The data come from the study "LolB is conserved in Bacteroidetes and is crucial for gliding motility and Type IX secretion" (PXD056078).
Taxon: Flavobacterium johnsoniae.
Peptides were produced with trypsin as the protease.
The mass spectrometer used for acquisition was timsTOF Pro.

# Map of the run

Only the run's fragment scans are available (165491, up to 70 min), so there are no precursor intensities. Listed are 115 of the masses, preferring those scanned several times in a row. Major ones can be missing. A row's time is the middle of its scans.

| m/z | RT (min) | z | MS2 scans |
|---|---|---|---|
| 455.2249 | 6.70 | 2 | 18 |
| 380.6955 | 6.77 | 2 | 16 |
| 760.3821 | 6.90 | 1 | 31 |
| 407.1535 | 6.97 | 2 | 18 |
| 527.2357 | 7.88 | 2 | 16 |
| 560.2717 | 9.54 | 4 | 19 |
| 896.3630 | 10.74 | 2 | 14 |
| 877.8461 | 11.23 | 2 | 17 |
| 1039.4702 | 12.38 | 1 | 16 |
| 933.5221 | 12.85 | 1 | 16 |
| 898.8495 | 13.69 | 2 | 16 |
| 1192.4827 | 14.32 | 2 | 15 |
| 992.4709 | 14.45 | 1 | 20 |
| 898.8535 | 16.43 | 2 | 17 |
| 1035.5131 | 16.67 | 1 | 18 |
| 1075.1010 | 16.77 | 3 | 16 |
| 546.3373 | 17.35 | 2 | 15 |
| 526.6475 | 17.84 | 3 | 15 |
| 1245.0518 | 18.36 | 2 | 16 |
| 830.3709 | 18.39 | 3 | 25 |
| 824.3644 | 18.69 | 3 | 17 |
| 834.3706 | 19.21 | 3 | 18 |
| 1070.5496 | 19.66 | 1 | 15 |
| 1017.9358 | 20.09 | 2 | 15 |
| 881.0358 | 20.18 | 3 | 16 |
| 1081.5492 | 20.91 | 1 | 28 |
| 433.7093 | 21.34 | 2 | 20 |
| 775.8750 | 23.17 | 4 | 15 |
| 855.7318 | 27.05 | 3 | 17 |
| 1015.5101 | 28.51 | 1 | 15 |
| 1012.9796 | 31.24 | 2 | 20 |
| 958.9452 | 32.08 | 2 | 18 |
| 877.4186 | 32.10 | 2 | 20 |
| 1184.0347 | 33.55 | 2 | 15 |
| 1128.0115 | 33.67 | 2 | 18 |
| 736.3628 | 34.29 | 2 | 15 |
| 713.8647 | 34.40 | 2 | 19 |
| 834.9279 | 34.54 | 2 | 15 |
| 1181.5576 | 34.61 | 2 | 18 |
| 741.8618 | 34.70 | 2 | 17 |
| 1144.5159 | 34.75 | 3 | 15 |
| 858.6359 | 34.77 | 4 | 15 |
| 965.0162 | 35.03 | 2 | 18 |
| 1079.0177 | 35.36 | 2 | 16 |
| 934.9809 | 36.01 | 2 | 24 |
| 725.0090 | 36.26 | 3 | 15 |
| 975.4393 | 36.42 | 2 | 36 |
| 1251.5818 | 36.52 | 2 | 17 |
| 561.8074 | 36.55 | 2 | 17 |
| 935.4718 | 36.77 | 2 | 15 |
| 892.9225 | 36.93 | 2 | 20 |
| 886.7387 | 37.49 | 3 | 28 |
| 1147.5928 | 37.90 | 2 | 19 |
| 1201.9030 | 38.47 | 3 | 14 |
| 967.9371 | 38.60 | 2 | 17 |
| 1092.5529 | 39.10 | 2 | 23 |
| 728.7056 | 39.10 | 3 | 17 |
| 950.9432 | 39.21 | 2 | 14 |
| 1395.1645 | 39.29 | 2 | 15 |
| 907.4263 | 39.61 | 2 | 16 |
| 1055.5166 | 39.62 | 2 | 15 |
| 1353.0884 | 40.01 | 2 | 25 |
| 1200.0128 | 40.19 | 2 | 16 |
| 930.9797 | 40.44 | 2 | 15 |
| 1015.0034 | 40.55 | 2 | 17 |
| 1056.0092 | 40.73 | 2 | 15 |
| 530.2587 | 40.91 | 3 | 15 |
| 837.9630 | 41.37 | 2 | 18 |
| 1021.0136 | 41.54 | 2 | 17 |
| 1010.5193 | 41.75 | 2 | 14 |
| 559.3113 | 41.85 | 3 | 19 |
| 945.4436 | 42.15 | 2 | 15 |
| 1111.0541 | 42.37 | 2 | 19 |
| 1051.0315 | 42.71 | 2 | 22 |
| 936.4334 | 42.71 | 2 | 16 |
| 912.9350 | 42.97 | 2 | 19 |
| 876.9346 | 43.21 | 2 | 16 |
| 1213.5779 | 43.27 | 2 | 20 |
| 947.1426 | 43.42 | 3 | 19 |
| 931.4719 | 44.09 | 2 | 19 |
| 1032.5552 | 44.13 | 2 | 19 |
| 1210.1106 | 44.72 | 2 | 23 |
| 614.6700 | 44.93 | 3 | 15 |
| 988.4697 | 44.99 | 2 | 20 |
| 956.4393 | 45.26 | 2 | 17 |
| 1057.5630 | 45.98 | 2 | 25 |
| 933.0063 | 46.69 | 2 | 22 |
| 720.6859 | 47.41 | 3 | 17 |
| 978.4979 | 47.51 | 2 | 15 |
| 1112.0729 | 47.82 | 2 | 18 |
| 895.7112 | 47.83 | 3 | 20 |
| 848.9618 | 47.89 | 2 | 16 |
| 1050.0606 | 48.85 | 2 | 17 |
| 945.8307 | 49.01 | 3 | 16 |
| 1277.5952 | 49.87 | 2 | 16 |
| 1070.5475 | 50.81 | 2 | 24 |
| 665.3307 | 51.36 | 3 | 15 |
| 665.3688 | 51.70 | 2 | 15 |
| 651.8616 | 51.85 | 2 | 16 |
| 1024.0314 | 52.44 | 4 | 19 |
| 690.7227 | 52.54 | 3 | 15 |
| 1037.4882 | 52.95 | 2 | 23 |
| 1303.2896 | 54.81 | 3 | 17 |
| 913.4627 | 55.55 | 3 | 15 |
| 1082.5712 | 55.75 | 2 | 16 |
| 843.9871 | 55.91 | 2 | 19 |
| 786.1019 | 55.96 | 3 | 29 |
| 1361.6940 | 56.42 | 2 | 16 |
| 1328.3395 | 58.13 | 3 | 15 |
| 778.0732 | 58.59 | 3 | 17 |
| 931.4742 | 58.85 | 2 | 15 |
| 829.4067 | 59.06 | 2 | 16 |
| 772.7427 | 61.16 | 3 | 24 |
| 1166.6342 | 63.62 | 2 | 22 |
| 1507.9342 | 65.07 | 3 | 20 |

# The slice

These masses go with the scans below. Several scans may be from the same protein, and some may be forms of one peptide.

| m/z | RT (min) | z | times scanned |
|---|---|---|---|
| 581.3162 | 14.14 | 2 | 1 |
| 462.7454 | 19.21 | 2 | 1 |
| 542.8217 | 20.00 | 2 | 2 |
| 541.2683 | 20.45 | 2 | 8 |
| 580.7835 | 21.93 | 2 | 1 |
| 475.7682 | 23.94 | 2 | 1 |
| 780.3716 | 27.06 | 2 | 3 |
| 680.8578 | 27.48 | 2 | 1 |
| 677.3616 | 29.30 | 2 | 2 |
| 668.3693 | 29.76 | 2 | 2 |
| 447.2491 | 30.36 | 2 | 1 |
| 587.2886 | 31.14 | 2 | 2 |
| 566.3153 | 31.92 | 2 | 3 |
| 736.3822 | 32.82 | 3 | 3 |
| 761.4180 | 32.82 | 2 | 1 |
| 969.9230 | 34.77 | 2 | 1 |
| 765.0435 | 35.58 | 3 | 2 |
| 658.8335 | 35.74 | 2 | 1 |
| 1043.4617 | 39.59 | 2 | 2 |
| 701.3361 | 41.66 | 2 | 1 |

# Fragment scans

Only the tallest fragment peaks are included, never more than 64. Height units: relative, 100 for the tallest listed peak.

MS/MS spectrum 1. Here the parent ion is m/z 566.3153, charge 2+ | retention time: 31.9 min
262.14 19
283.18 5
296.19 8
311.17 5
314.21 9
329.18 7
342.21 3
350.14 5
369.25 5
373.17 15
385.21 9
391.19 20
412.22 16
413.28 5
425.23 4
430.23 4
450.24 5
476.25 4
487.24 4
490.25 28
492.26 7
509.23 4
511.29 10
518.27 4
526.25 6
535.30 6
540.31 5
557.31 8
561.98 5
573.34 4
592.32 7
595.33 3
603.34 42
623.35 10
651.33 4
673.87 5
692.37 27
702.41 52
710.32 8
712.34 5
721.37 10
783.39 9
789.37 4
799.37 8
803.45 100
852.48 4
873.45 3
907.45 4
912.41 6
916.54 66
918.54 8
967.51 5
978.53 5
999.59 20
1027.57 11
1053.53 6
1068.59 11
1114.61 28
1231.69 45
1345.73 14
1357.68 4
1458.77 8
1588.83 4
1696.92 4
Best candidate: NTLTVIVEDK
Probability: 99%
Runners-up: n/a
Assigned peaks:
y2: 262.14
y3: 391.19
y4: 490.25
y5: 603.34
y6: 702.41
y7: 803.45
y8: 916.54
b3: 329.18
b4: 430.23
y3-H2O: 373.17
y9-H2O: 999.59
b3-H2O: 311.17
b4-H2O: 412.22
b5-H2O: 511.29
b8-H2O: 852.48
b9-H2O: 967.51
p-H2O 2+: 557.31
int. LTV: 314.21

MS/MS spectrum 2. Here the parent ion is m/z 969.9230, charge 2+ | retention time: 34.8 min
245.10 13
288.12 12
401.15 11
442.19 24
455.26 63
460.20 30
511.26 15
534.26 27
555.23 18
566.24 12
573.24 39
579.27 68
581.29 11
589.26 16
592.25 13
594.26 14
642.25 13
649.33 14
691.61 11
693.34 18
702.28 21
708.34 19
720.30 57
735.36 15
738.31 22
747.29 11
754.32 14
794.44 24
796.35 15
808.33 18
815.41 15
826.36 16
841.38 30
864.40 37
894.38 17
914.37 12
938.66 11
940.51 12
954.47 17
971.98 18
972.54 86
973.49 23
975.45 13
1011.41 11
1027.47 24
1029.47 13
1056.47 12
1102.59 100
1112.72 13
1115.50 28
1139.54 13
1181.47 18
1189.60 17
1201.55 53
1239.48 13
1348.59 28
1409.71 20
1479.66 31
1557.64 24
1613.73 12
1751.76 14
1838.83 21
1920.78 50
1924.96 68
Best candidate: ADTATMFSSYGDIGNSSSK
Probability: 90%
Runners-up: n/a
Assigned peaks:
y6: 579.27
y9: 864.40
y10: 1027.47
y12: 1201.55
y13: 1348.59
y14: 1479.66
y16 2+: 826.36
b3: 288.12
b5: 460.20
b7: 738.31
b5-H2O: 442.19
b6-H2O: 573.24
b7-H2O: 720.30
b9-H2O: 894.38

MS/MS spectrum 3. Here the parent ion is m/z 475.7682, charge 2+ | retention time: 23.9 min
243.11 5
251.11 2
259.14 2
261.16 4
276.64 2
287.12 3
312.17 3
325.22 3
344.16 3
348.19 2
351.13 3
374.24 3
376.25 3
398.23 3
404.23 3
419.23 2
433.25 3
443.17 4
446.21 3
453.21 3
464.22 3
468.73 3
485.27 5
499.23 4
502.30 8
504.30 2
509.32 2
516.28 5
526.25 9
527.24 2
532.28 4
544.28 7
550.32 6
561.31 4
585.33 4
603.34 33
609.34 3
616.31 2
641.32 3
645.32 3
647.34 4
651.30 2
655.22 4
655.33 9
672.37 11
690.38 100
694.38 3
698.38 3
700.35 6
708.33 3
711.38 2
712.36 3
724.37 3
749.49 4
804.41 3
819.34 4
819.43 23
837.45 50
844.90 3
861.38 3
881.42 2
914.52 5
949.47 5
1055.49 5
Best candidate: IFSTQNLK
Probability: 99%
Runners-up: n/a
Assigned peaks:
y3: 374.24
y4: 502.30
y5: 603.34
y6: 690.38
y7: 837.45
y7 2+: 419.23
b2: 261.16
b3: 348.19
b7: 804.41
y4-NH3: 485.27
y5-H2O: 585.33
y6-H2O: 672.37
y7-H2O: 819.43
int. FSTQ: 464.22

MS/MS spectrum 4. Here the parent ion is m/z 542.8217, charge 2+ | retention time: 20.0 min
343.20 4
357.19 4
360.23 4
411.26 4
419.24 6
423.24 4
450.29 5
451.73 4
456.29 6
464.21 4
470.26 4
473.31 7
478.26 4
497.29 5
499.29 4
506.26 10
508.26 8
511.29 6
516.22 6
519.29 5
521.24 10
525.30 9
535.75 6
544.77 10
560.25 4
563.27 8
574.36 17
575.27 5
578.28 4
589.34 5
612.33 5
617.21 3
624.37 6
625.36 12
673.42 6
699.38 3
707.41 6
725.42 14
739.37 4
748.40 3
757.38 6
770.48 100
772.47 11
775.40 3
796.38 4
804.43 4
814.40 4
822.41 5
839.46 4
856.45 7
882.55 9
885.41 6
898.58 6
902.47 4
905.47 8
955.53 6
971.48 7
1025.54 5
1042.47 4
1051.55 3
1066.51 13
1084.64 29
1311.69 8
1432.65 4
Best candidate: DAKPVTINVK
Probability: 99%
Runners-up: n/a
Assigned peaks:
y3: 360.23
y4: 473.31
y5: 574.36
y6: 673.42
y7: 770.48
y8: 898.58
b5: 511.29
b6: 612.33
b7: 725.42
b8: 839.46
y3-NH3: 343.20
y4-NH3: 456.29
b7-H2O: 707.41
p: 1084.64
int. PVTI: 411.26
int. PVTIN: 525.30
int. PVTINV: 624.37

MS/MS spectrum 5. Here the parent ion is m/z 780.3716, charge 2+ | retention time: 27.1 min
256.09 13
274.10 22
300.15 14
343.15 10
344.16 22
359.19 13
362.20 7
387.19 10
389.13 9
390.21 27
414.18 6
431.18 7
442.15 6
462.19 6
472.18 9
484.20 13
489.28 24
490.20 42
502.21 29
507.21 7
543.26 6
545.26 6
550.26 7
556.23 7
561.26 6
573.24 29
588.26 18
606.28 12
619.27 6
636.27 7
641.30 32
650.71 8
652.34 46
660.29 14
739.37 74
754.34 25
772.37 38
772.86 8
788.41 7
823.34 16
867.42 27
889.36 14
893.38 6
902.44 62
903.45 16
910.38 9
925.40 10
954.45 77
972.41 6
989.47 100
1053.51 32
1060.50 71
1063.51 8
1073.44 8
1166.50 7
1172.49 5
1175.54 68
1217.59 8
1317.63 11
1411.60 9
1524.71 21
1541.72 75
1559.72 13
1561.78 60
Best candidate: QNTYVSLNYDQSK
Probability: 99%
Runners-up: n/a
Assigned peaks:
y3: 362.20
y6: 754.34
y7: 867.42
y8: 954.45
y9: 1053.51
y11: 1317.63
b3: 344.16
b4: 507.21
b5: 606.28
b4-NH3: 490.20
b8-H2O: 902.44
p: 1559.72
Apparently also in the isolation window: ASDLDASYSYVNTR (2+, m/z 781.36): b3 274.10, b4 387.19, y3 390.21, y4 489.28, b5 502.21, y5 652.34, y6 739.37, b8 823.34, b9 910.38, y8 989.47, y9 1060.50, b10 1073.44

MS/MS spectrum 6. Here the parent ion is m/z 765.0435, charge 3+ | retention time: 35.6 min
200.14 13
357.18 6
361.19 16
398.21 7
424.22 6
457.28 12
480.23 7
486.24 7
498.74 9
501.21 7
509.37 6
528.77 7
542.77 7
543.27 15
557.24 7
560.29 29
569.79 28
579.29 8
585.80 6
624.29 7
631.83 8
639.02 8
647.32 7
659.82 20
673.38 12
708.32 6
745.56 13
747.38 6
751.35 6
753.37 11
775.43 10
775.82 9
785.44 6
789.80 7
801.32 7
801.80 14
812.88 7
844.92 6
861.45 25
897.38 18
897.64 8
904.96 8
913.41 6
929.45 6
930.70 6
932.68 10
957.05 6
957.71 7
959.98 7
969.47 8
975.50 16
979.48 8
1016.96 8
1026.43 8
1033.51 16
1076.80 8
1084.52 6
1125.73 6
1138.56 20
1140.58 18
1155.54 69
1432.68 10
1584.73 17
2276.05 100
Best candidate: NLEEGKIDNAAYNSTLAQWR
Probability: 90%
Runners-up: n/a
Assigned peaks:
y4: 560.29
y5: 673.38
y7: 861.45
y8: 975.50
y9: 1138.56
y9 2+: 569.79
y18 2+: 1033.51
b3: 357.18
b10: 1084.52
b10 2+: 542.77
b11: 1155.54
b12 2+: 659.82
b13: 1432.68
y4-NH3: 543.27
y11-H2O 2+: 631.83
y17-H2O 2+: 959.98
b9-NH3 2+: 498.74
b13-NH3 2+: 708.32
b14-H2O 2+: 751.35
a2: 200.14

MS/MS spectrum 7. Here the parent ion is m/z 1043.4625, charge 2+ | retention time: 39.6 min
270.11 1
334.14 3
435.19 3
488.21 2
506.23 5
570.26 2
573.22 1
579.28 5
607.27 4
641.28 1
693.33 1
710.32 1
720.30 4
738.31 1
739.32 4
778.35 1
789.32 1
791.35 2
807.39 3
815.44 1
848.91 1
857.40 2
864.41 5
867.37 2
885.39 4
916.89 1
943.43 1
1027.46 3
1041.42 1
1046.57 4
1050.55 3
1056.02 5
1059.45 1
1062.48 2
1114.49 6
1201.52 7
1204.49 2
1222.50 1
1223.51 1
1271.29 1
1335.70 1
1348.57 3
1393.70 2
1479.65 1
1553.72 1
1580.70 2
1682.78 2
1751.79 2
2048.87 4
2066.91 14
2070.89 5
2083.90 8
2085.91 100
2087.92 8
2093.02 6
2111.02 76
Relative to scan 2, this peptide measures about 147.08 Da heavier. Shared peaks include scan 2's y6, y9, y10, y13 and y14. Shifted by that mass: that scan's b5 to 607.27 (b6 here), b7 to 885.39 (b8 here).
Best candidate: FADTATMFSSYGDIGNSSSK
Probability: 99%
Runners-up: n/a
Assigned peaks:
y6: 579.28
y8: 807.39
y9: 864.41
y10: 1027.46
y11: 1114.49
y12: 1201.52
y13: 1348.57
y14: 1479.65
y15: 1580.70
b3: 334.14
b4: 435.19
b5: 506.23
b6: 607.27
b7: 738.31
b8: 885.39
b10: 1059.45
b11: 1222.50
b5-H2O: 488.21
b7-H2O: 720.30
b8-H2O: 867.37
b10-H2O: 1041.42
b11-H2O: 1204.49
a7: 710.32
p: 2085.91
b11 isotope: 1223.51

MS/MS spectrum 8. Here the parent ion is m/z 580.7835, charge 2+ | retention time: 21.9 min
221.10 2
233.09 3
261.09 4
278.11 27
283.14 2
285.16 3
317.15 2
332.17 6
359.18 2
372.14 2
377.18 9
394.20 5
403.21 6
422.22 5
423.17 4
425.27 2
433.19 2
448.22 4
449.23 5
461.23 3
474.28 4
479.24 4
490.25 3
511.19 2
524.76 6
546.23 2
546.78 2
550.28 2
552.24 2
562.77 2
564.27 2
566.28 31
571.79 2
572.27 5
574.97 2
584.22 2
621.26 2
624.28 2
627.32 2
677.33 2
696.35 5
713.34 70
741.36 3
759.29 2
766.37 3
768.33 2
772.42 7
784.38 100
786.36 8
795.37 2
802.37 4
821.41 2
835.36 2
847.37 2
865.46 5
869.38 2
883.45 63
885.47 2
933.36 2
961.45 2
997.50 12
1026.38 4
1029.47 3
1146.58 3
Best candidate: YNVAFSGSTSK
Probability: 99%
Runners-up: n/a
Assigned peaks:
y4: 422.22
y5: 479.24
y6: 566.28
y7: 713.34
y8: 784.38
y9: 883.45
y10: 997.50
b2: 278.11
b3: 377.18
b4: 448.22
y8-H2O: 766.37
y10-H2O 2+: 490.25
b2-NH3: 261.09
p-NH3 2+: 572.27
int. NVA: 285.16

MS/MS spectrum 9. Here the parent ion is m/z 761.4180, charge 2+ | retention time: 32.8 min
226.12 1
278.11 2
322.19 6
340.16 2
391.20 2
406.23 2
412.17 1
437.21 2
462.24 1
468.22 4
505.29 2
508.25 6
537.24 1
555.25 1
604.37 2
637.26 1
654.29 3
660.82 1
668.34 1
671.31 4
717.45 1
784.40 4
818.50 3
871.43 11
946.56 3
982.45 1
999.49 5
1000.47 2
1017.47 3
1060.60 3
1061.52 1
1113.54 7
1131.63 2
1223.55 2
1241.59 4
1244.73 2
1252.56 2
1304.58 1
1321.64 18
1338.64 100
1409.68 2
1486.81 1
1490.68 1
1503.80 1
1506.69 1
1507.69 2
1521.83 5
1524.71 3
Best candidate: YNLANQTIVVTASK
Probability: 90%
Runners-up: n/a
Assigned peaks:
y4: 406.23
y5: 505.29
y6: 604.37
y7: 717.45
y8: 818.50
y9: 946.56
y10: 1060.60
y11: 1131.63
y12: 1244.73
b2: 278.11
b3: 391.20
b4: 462.24
p: 1521.83

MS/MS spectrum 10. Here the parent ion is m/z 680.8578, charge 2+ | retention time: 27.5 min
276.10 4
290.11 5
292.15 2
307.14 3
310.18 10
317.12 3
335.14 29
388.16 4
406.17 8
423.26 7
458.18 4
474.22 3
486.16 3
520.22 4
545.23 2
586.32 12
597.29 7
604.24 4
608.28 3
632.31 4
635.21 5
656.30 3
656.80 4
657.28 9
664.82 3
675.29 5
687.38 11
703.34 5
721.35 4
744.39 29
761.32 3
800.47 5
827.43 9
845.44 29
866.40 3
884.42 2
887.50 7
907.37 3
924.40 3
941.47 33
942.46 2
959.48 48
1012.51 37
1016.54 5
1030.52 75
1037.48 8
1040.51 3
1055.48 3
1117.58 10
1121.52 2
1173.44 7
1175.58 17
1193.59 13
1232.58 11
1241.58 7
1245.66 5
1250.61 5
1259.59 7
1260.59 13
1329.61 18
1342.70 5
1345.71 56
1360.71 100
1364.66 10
Best candidate: DKTESLGNDLIR
Probability: 90%
Runners-up: n/a
Assigned peaks:
y6: 687.38
y7: 800.47
y8: 887.50
y9: 1016.54
y10: 1117.58
b4: 474.22
p: 1360.71

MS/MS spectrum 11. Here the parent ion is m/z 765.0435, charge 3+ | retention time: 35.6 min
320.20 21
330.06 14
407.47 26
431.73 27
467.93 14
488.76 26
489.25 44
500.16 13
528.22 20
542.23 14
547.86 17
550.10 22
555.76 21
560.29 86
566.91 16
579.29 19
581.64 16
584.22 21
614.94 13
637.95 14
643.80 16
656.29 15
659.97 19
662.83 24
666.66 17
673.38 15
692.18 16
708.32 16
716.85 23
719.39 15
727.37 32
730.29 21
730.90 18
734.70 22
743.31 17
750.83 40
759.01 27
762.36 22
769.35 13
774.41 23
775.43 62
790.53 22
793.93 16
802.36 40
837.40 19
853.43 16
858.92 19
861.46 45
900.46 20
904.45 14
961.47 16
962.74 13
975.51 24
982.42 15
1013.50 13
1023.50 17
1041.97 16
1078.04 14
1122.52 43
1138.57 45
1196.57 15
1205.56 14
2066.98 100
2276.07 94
The same precursor as scan 6 and at about the same time. Recurring here: that scan's y4, y5, y7, y8 and y9.
Best candidate: NLEEGKIDNAAYNSTLAQWR
Probability: 90%
Runners-up: n/a
Assigned peaks:
y3: 489.25
y4: 560.29
y5: 673.38
y7: 861.46
y8: 975.51
y9: 1138.57
y16 2+: 904.45
b9: 1013.50
b13 2+: 716.85
b13-NH3 2+: 708.32
b15-NH3 2+: 802.36
b16-NH3 2+: 858.92

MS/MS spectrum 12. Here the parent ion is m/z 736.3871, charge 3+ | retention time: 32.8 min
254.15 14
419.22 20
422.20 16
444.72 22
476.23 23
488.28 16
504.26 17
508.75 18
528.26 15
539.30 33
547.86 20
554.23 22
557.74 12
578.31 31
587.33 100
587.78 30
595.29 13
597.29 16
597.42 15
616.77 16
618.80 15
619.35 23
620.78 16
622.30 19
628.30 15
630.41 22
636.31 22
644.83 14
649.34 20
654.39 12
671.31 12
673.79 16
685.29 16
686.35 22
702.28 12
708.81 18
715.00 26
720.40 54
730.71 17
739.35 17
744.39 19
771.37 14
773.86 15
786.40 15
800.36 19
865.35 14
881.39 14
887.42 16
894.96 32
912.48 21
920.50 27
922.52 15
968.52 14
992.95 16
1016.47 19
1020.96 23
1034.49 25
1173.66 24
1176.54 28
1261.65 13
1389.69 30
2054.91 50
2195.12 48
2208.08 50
Best candidate: VTNNKNESFPGVTVTLSGTNK
Probability: 90%
Runners-up: n/a
Assigned peaks:
y4: 419.22
y7: 720.40
y9: 920.50
y12: 1173.66
y12 2+: 587.33
b8: 887.42
b9: 1034.49
b14 2+: 744.39
b17 2+: 894.96
b9-H2O: 1016.47
b9-H2O 2+: 508.75
b15-NH3 2+: 786.40
p-NH3 3+: 730.71

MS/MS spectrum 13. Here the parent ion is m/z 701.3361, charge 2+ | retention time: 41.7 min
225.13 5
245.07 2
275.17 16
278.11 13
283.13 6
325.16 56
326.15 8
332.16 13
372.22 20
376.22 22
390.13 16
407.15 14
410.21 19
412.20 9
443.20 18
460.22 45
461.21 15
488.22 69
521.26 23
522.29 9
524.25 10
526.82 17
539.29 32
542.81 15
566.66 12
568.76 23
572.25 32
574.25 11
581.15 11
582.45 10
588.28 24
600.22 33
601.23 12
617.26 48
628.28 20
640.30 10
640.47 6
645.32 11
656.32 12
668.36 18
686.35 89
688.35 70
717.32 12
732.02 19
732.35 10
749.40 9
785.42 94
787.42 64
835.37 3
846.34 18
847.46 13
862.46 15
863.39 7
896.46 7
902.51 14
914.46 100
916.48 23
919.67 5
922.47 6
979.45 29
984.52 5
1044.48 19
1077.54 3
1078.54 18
Best candidate: (pyro)-QVNYEVFYTQK
Probability: 99%
Runners-up: n/a
Assigned peaks:
y3: 376.22
y4: 539.29
y5: 686.35
y6: 785.42
y7: 914.46
y8: 1077.54
b4: 488.22
b5: 617.26
b7: 863.39
y7-H2O: 896.46
int. VFY: 410.21

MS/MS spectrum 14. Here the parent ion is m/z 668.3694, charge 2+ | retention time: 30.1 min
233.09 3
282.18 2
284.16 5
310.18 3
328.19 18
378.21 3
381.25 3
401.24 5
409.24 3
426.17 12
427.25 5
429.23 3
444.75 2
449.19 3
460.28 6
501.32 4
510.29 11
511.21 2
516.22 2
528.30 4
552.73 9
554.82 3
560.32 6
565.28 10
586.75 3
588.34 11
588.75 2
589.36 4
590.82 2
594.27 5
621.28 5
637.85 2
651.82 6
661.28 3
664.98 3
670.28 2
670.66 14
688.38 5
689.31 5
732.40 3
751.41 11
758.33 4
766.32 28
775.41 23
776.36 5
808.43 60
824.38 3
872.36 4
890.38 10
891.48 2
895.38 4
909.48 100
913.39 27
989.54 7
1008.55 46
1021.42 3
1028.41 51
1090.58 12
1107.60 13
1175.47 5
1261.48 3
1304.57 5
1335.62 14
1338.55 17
Best candidate: EVVVTGYQTIAR
Probability: 99%
Runners-up: n/a
Assigned peaks:
y4: 460.28
y5: 588.34
y6: 751.41
y7: 808.43
y8: 909.48
y9: 1008.55
y10: 1107.60
b3: 328.19
b4: 427.25
b5: 528.30
b10: 1090.58
y8-H2O: 891.48
b3-H2O: 310.18
b4-H2O: 409.24
b5-H2O: 510.29

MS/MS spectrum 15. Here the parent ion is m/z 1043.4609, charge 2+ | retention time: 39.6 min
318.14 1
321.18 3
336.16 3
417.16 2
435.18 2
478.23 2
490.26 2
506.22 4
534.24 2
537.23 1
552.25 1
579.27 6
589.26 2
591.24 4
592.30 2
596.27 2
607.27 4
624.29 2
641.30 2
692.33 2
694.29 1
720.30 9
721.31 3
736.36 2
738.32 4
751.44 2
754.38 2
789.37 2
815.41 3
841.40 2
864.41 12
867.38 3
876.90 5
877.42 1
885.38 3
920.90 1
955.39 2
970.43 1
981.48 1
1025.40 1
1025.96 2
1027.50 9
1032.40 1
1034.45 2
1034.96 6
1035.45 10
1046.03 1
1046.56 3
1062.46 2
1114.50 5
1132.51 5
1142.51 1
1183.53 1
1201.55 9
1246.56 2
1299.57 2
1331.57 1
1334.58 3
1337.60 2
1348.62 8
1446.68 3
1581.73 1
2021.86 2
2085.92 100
The same precursor as scan 7 and at about the same time. Shared peaks include scan 7's b4, b5, b6, b7, b8, y6, y9 and y11.
Best candidate: FADTATMFSSYGDIGNSSSK
Probability: 99%
Runners-up: n/a
Assigned peaks:
y3: 321.18
y6: 579.27
y9: 864.41
y11: 1114.50
y12: 1201.55
y13: 1348.62
y17 2+: 876.90
b4: 435.18
b5: 506.22
b6: 607.27
b7: 738.32
b8: 885.38
y8-H2O: 789.37
y12-H2O: 1183.53
y13-NH3: 1331.57
b6-H2O: 589.26
b7-H2O: 720.30
b8-H2O: 867.38
a5: 478.23
p-H2O 2+: 1034.45
p-NH3 2+: 1034.96
p: 2085.92
Apparently also in the isolation window: YTAYAALSNAC(cam)LYEGTYR (2+, m/z 1043.98): b3 336.16, b7 754.38, b8 841.40, y9 1132.51, y10 1246.56

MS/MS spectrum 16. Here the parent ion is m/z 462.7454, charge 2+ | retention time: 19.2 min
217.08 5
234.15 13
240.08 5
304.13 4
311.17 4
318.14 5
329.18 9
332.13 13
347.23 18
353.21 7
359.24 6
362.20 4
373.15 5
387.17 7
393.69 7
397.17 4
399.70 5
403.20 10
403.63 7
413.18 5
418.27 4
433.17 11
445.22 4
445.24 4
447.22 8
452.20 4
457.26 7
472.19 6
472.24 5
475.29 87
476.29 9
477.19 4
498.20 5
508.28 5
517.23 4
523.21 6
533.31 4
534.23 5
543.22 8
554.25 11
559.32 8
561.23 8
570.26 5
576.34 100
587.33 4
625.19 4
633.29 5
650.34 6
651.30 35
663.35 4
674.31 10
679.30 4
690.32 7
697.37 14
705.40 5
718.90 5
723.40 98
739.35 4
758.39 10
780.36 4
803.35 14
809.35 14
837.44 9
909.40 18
Best candidate: SNFTGAISK
Probability: 99%
Runners-up: n/a
Assigned peaks:
y2: 234.15
y3: 347.23
y4: 418.27
y5: 475.29
y6: 576.34
y7: 723.40
y7 2+: 362.20
y8: 837.44
y7-H2O: 705.40
y7-H2O 2+: 353.21
b3-NH3: 332.13
b4-NH3: 433.17
b6-NH3: 561.23
b7-NH3: 674.31
int. GAIS: 329.18

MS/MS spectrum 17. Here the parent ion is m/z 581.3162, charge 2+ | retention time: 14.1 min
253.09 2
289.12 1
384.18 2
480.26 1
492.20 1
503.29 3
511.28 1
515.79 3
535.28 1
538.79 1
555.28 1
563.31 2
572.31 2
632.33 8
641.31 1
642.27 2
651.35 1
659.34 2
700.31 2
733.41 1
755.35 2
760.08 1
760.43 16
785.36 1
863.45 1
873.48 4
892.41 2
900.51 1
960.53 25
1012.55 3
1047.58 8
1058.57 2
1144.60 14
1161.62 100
Best candidate: NSSLKETLNR
Probability: 99%
Runners-up: n/a
Assigned peaks:
y4: 503.29
y5: 632.33
y6: 760.43
y9: 1047.58
b6: 659.34
b8: 873.48
b4-H2O: 384.18
b6-H2O: 641.31
p-H2O 2+: 572.31
p: 1161.62

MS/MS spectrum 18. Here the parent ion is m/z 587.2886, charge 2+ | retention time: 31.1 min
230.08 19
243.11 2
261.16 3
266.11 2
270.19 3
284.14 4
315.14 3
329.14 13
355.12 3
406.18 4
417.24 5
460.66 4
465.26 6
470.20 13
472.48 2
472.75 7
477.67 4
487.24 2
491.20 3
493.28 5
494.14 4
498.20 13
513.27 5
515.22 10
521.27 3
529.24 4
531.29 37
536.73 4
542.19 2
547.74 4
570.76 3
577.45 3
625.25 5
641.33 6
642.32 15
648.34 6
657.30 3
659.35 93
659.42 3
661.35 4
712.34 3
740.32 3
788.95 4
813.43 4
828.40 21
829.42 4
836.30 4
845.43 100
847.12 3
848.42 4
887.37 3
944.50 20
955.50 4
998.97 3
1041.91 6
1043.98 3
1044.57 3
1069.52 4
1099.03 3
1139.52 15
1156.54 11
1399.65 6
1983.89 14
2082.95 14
Best candidate: DNVWQNELR
Probability: 99%
Runners-up: n/a
Assigned peaks:
y3: 417.24
y4: 531.29
y5: 659.35
y6: 845.43
y7: 944.50
y7 2+: 472.75
b2: 230.08
b3: 329.14
b4: 515.22
y2-H2O: 270.19
y4-H2O: 513.27
y5-H2O: 641.33
y5-NH3: 642.32
y6-NH3: 828.40
y8-NH3 2+: 521.27
b4-NH3: 498.20
int. QN: 243.11
int. WQ: 315.14

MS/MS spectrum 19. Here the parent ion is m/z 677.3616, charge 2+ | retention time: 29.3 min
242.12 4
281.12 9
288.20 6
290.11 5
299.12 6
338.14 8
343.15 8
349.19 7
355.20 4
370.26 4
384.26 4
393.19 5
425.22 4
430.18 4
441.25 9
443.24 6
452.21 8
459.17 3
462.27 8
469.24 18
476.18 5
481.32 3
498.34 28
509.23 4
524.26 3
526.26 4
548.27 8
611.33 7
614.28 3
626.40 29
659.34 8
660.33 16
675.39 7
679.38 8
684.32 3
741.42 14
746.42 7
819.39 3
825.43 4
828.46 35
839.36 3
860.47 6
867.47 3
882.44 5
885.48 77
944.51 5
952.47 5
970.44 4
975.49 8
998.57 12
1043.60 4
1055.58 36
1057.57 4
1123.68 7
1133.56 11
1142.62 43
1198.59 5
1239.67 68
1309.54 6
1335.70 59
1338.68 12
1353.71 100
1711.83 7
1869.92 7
Best candidate: NPSGLGSDQPILR
Probability: 99%
Runners-up: n/a
Assigned peaks:
y2: 288.20
y4: 498.34
y5: 626.40
y6: 741.42
y7: 828.46
y8: 885.48
y8 2+: 443.24
y9: 998.57
y10: 1055.58
y11: 1142.62
y12: 1239.67
b5: 469.24
b6: 526.26
y3-NH3: 384.26
y4-NH3: 481.32
y8-H2O: 867.47
y12-H2O 2+: 611.33
b3-H2O: 281.12
b4-H2O: 338.14
b5-NH3: 452.21
b6-NH3: 509.23
b9-NH3: 839.36
a5: 441.25
p: 1353.71
int. PSGL: 355.20

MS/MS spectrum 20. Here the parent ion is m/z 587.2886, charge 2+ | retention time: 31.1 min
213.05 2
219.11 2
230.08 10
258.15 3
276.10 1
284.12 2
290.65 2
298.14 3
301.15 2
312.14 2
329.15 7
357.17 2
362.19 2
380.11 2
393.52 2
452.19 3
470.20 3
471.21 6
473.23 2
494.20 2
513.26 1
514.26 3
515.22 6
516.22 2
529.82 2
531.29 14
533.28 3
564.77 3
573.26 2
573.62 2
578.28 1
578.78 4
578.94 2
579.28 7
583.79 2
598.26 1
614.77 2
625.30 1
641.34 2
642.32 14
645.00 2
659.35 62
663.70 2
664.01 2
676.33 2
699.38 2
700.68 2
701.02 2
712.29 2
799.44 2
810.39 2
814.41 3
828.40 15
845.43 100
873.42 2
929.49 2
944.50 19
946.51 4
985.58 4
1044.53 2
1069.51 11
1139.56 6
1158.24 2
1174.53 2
The same precursor as scan 18 and at about the same time. Recurring here: scan 18's b2, b3, b4, y4, y5, y6 and y7.
Best candidate: DNVWQNELR
Probability: 99%
Runners-up: n/a
Assigned peaks:
y4: 531.29
y5: 659.35
y6: 845.43
y7: 944.50
b2: 230.08
b3: 329.15
b4: 515.22
y4-NH3: 514.26
y5-H2O: 641.34
y5-NH3: 642.32
y6-NH3: 828.40
b2-NH3: 213.05
a3: 301.15
p-H2O 2+: 578.28
p-NH3 2+: 578.78

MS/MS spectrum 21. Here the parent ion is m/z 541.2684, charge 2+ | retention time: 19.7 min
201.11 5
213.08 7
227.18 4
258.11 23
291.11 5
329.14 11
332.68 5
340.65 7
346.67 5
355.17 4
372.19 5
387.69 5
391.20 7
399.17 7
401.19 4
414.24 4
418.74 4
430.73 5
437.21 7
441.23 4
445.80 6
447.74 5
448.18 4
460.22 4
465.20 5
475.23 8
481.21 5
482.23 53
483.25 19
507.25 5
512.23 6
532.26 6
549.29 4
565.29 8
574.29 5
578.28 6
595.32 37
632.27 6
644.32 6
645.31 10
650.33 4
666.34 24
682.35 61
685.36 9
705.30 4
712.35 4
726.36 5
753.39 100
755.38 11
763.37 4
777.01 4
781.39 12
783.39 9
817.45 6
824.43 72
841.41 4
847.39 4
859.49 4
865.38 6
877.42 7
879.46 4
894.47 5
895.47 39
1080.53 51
Best candidate: DAAAASIYGSR
Probability: 99%
Runners-up: n/a
Assigned peaks:
y4: 482.23
y5: 595.32
y6: 682.35
y7: 753.39
y8: 824.43
y9: 895.47
b3: 258.11
b4: 329.14
b8: 763.37
y4-NH3: 465.20
y5-NH3: 578.28
y6-H2O 2+: 332.68
y10-NH3 2+: 475.23
p-H2O 2+: 532.26

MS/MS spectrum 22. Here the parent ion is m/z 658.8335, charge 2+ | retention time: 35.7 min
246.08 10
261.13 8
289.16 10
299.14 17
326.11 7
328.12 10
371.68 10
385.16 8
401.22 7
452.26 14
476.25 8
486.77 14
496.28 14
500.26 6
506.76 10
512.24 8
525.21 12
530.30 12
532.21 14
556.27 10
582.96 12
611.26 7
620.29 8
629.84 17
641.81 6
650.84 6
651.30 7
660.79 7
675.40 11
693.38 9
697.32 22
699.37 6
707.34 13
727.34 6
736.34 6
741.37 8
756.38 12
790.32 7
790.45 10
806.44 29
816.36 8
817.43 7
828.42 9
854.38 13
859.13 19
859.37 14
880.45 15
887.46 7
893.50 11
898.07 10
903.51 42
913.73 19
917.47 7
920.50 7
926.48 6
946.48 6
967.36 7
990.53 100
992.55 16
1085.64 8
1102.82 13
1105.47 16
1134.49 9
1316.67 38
Best candidate: YYSPLYQLNR
Probability: 99%
Runners-up: n/a
Assigned peaks:
y2: 289.16
y4: 530.30
y5: 693.38
y6: 806.44
y7: 903.51
y7 2+: 452.26
y8: 990.53
y8-H2O 2+: 486.77
a2: 299.14
p: 1316.67

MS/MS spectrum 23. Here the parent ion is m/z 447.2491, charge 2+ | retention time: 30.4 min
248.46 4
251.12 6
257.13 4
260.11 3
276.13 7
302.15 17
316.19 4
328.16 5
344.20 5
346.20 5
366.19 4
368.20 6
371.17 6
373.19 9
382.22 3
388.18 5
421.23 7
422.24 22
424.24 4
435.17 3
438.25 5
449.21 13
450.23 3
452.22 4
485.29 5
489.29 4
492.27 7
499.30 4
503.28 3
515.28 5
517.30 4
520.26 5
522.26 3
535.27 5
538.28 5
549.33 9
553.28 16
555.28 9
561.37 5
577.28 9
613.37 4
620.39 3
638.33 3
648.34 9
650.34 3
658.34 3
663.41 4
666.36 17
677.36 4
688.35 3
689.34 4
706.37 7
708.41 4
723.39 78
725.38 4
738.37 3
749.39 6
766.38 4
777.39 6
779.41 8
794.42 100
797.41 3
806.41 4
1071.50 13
Best candidate: VAGLMFQK
Probability: 99%
Runners-up: n/a
Assigned peaks:
y3: 422.24
y4: 553.28
y6: 723.39
y7: 794.42
y4-H2O: 535.27
y7-NH3: 777.39
int. FQ: 276.13
int. GLM: 302.15
int. AGLM: 373.19
int. LMFQ: 520.26

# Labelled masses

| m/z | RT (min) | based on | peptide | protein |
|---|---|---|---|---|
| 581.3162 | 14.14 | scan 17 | NSSLKETLNR | SusC-like TonB-dependent receptor (A5FDB2) |
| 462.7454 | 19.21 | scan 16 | SNFTGAISK | SusC-like TonB-dependent receptor (A5FDB2) |
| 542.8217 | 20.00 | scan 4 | DAKPVTINVK | SusC-like TonB-dependent receptor (A5FDB2) |
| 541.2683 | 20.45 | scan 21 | DAAAASIYGSR | SusC-like TonB-dependent receptor (A5FDB2) |
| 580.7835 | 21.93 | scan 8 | YNVAFSGSTSK | SusC-like TonB-dependent receptor (A5FDB2) |
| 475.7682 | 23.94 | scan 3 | IFSTQNLK | SusC-like TonB-dependent receptor (A5FDB2) |
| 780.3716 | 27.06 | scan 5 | QNTYVSLNYDQSK | SusC-like TonB-dependent receptor (A5FDB2) |
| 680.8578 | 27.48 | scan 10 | DKTESLGNDLIR | SusC-like TonB-dependent receptor (A5FDB2) |
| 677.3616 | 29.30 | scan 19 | NPSGLGSDQPILR | SusC-like TonB-dependent receptor (A5FDB2) |
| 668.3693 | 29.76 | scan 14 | EVVVTGYQTIAR | SusC-like TonB-dependent receptor (A5FDB2) |
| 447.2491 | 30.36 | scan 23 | VAGLMFQK | SusC-like TonB-dependent receptor (A5FDB2) |
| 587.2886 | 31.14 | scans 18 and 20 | DNVWQNELR | SusC-like TonB-dependent receptor (A5FDB2) |
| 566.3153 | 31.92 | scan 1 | NTLTVIVEDK | SusC-like TonB-dependent receptor (A5FDB2) |
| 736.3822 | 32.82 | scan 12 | VTNNKNESFPGVTVTLSGTNK | SusC-like TonB-dependent receptor (A5FDB2) |
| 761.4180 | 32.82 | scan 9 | YNLANQTIVVTASK | SusC-like TonB-dependent receptor (A5FDB2) |
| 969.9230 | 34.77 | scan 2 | ADTATMFSSYGDIGNSSSK | SusC-like TonB-dependent receptor (A5FDB2) |
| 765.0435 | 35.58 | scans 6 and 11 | NLEEGKIDNAAYNSTLAQWR | SusC-like TonB-dependent receptor (A5FDB2) |
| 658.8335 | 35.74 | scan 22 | YYSPLYQLNR | SusC-like TonB-dependent receptor (A5FDB2) |
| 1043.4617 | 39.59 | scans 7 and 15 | FADTATMFSSYGDIGNSSSK | SusC-like TonB-dependent receptor (A5FDB2) |
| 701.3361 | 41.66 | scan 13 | (pyro)-QVNYEVFYTQK | SusC-like TonB-dependent receptor (A5FDB2) |

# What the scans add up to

- Scans 1, 2, 3, 4, 5, 6, 7, 8, 9, 10, 11, 12, 13, 14, 15, 16, 17, 18, 19, 20, 21, 22 and 23: 20 peptides of SusC-like TonB-dependent receptor (Fjoh_3802, A5FDB2). These scans cover residues 63-73, 77-130, 135-155, 194-203, 209-229, 251-271, 314-324, 383-432, 442-450 and 453-476 of its 1211 residues.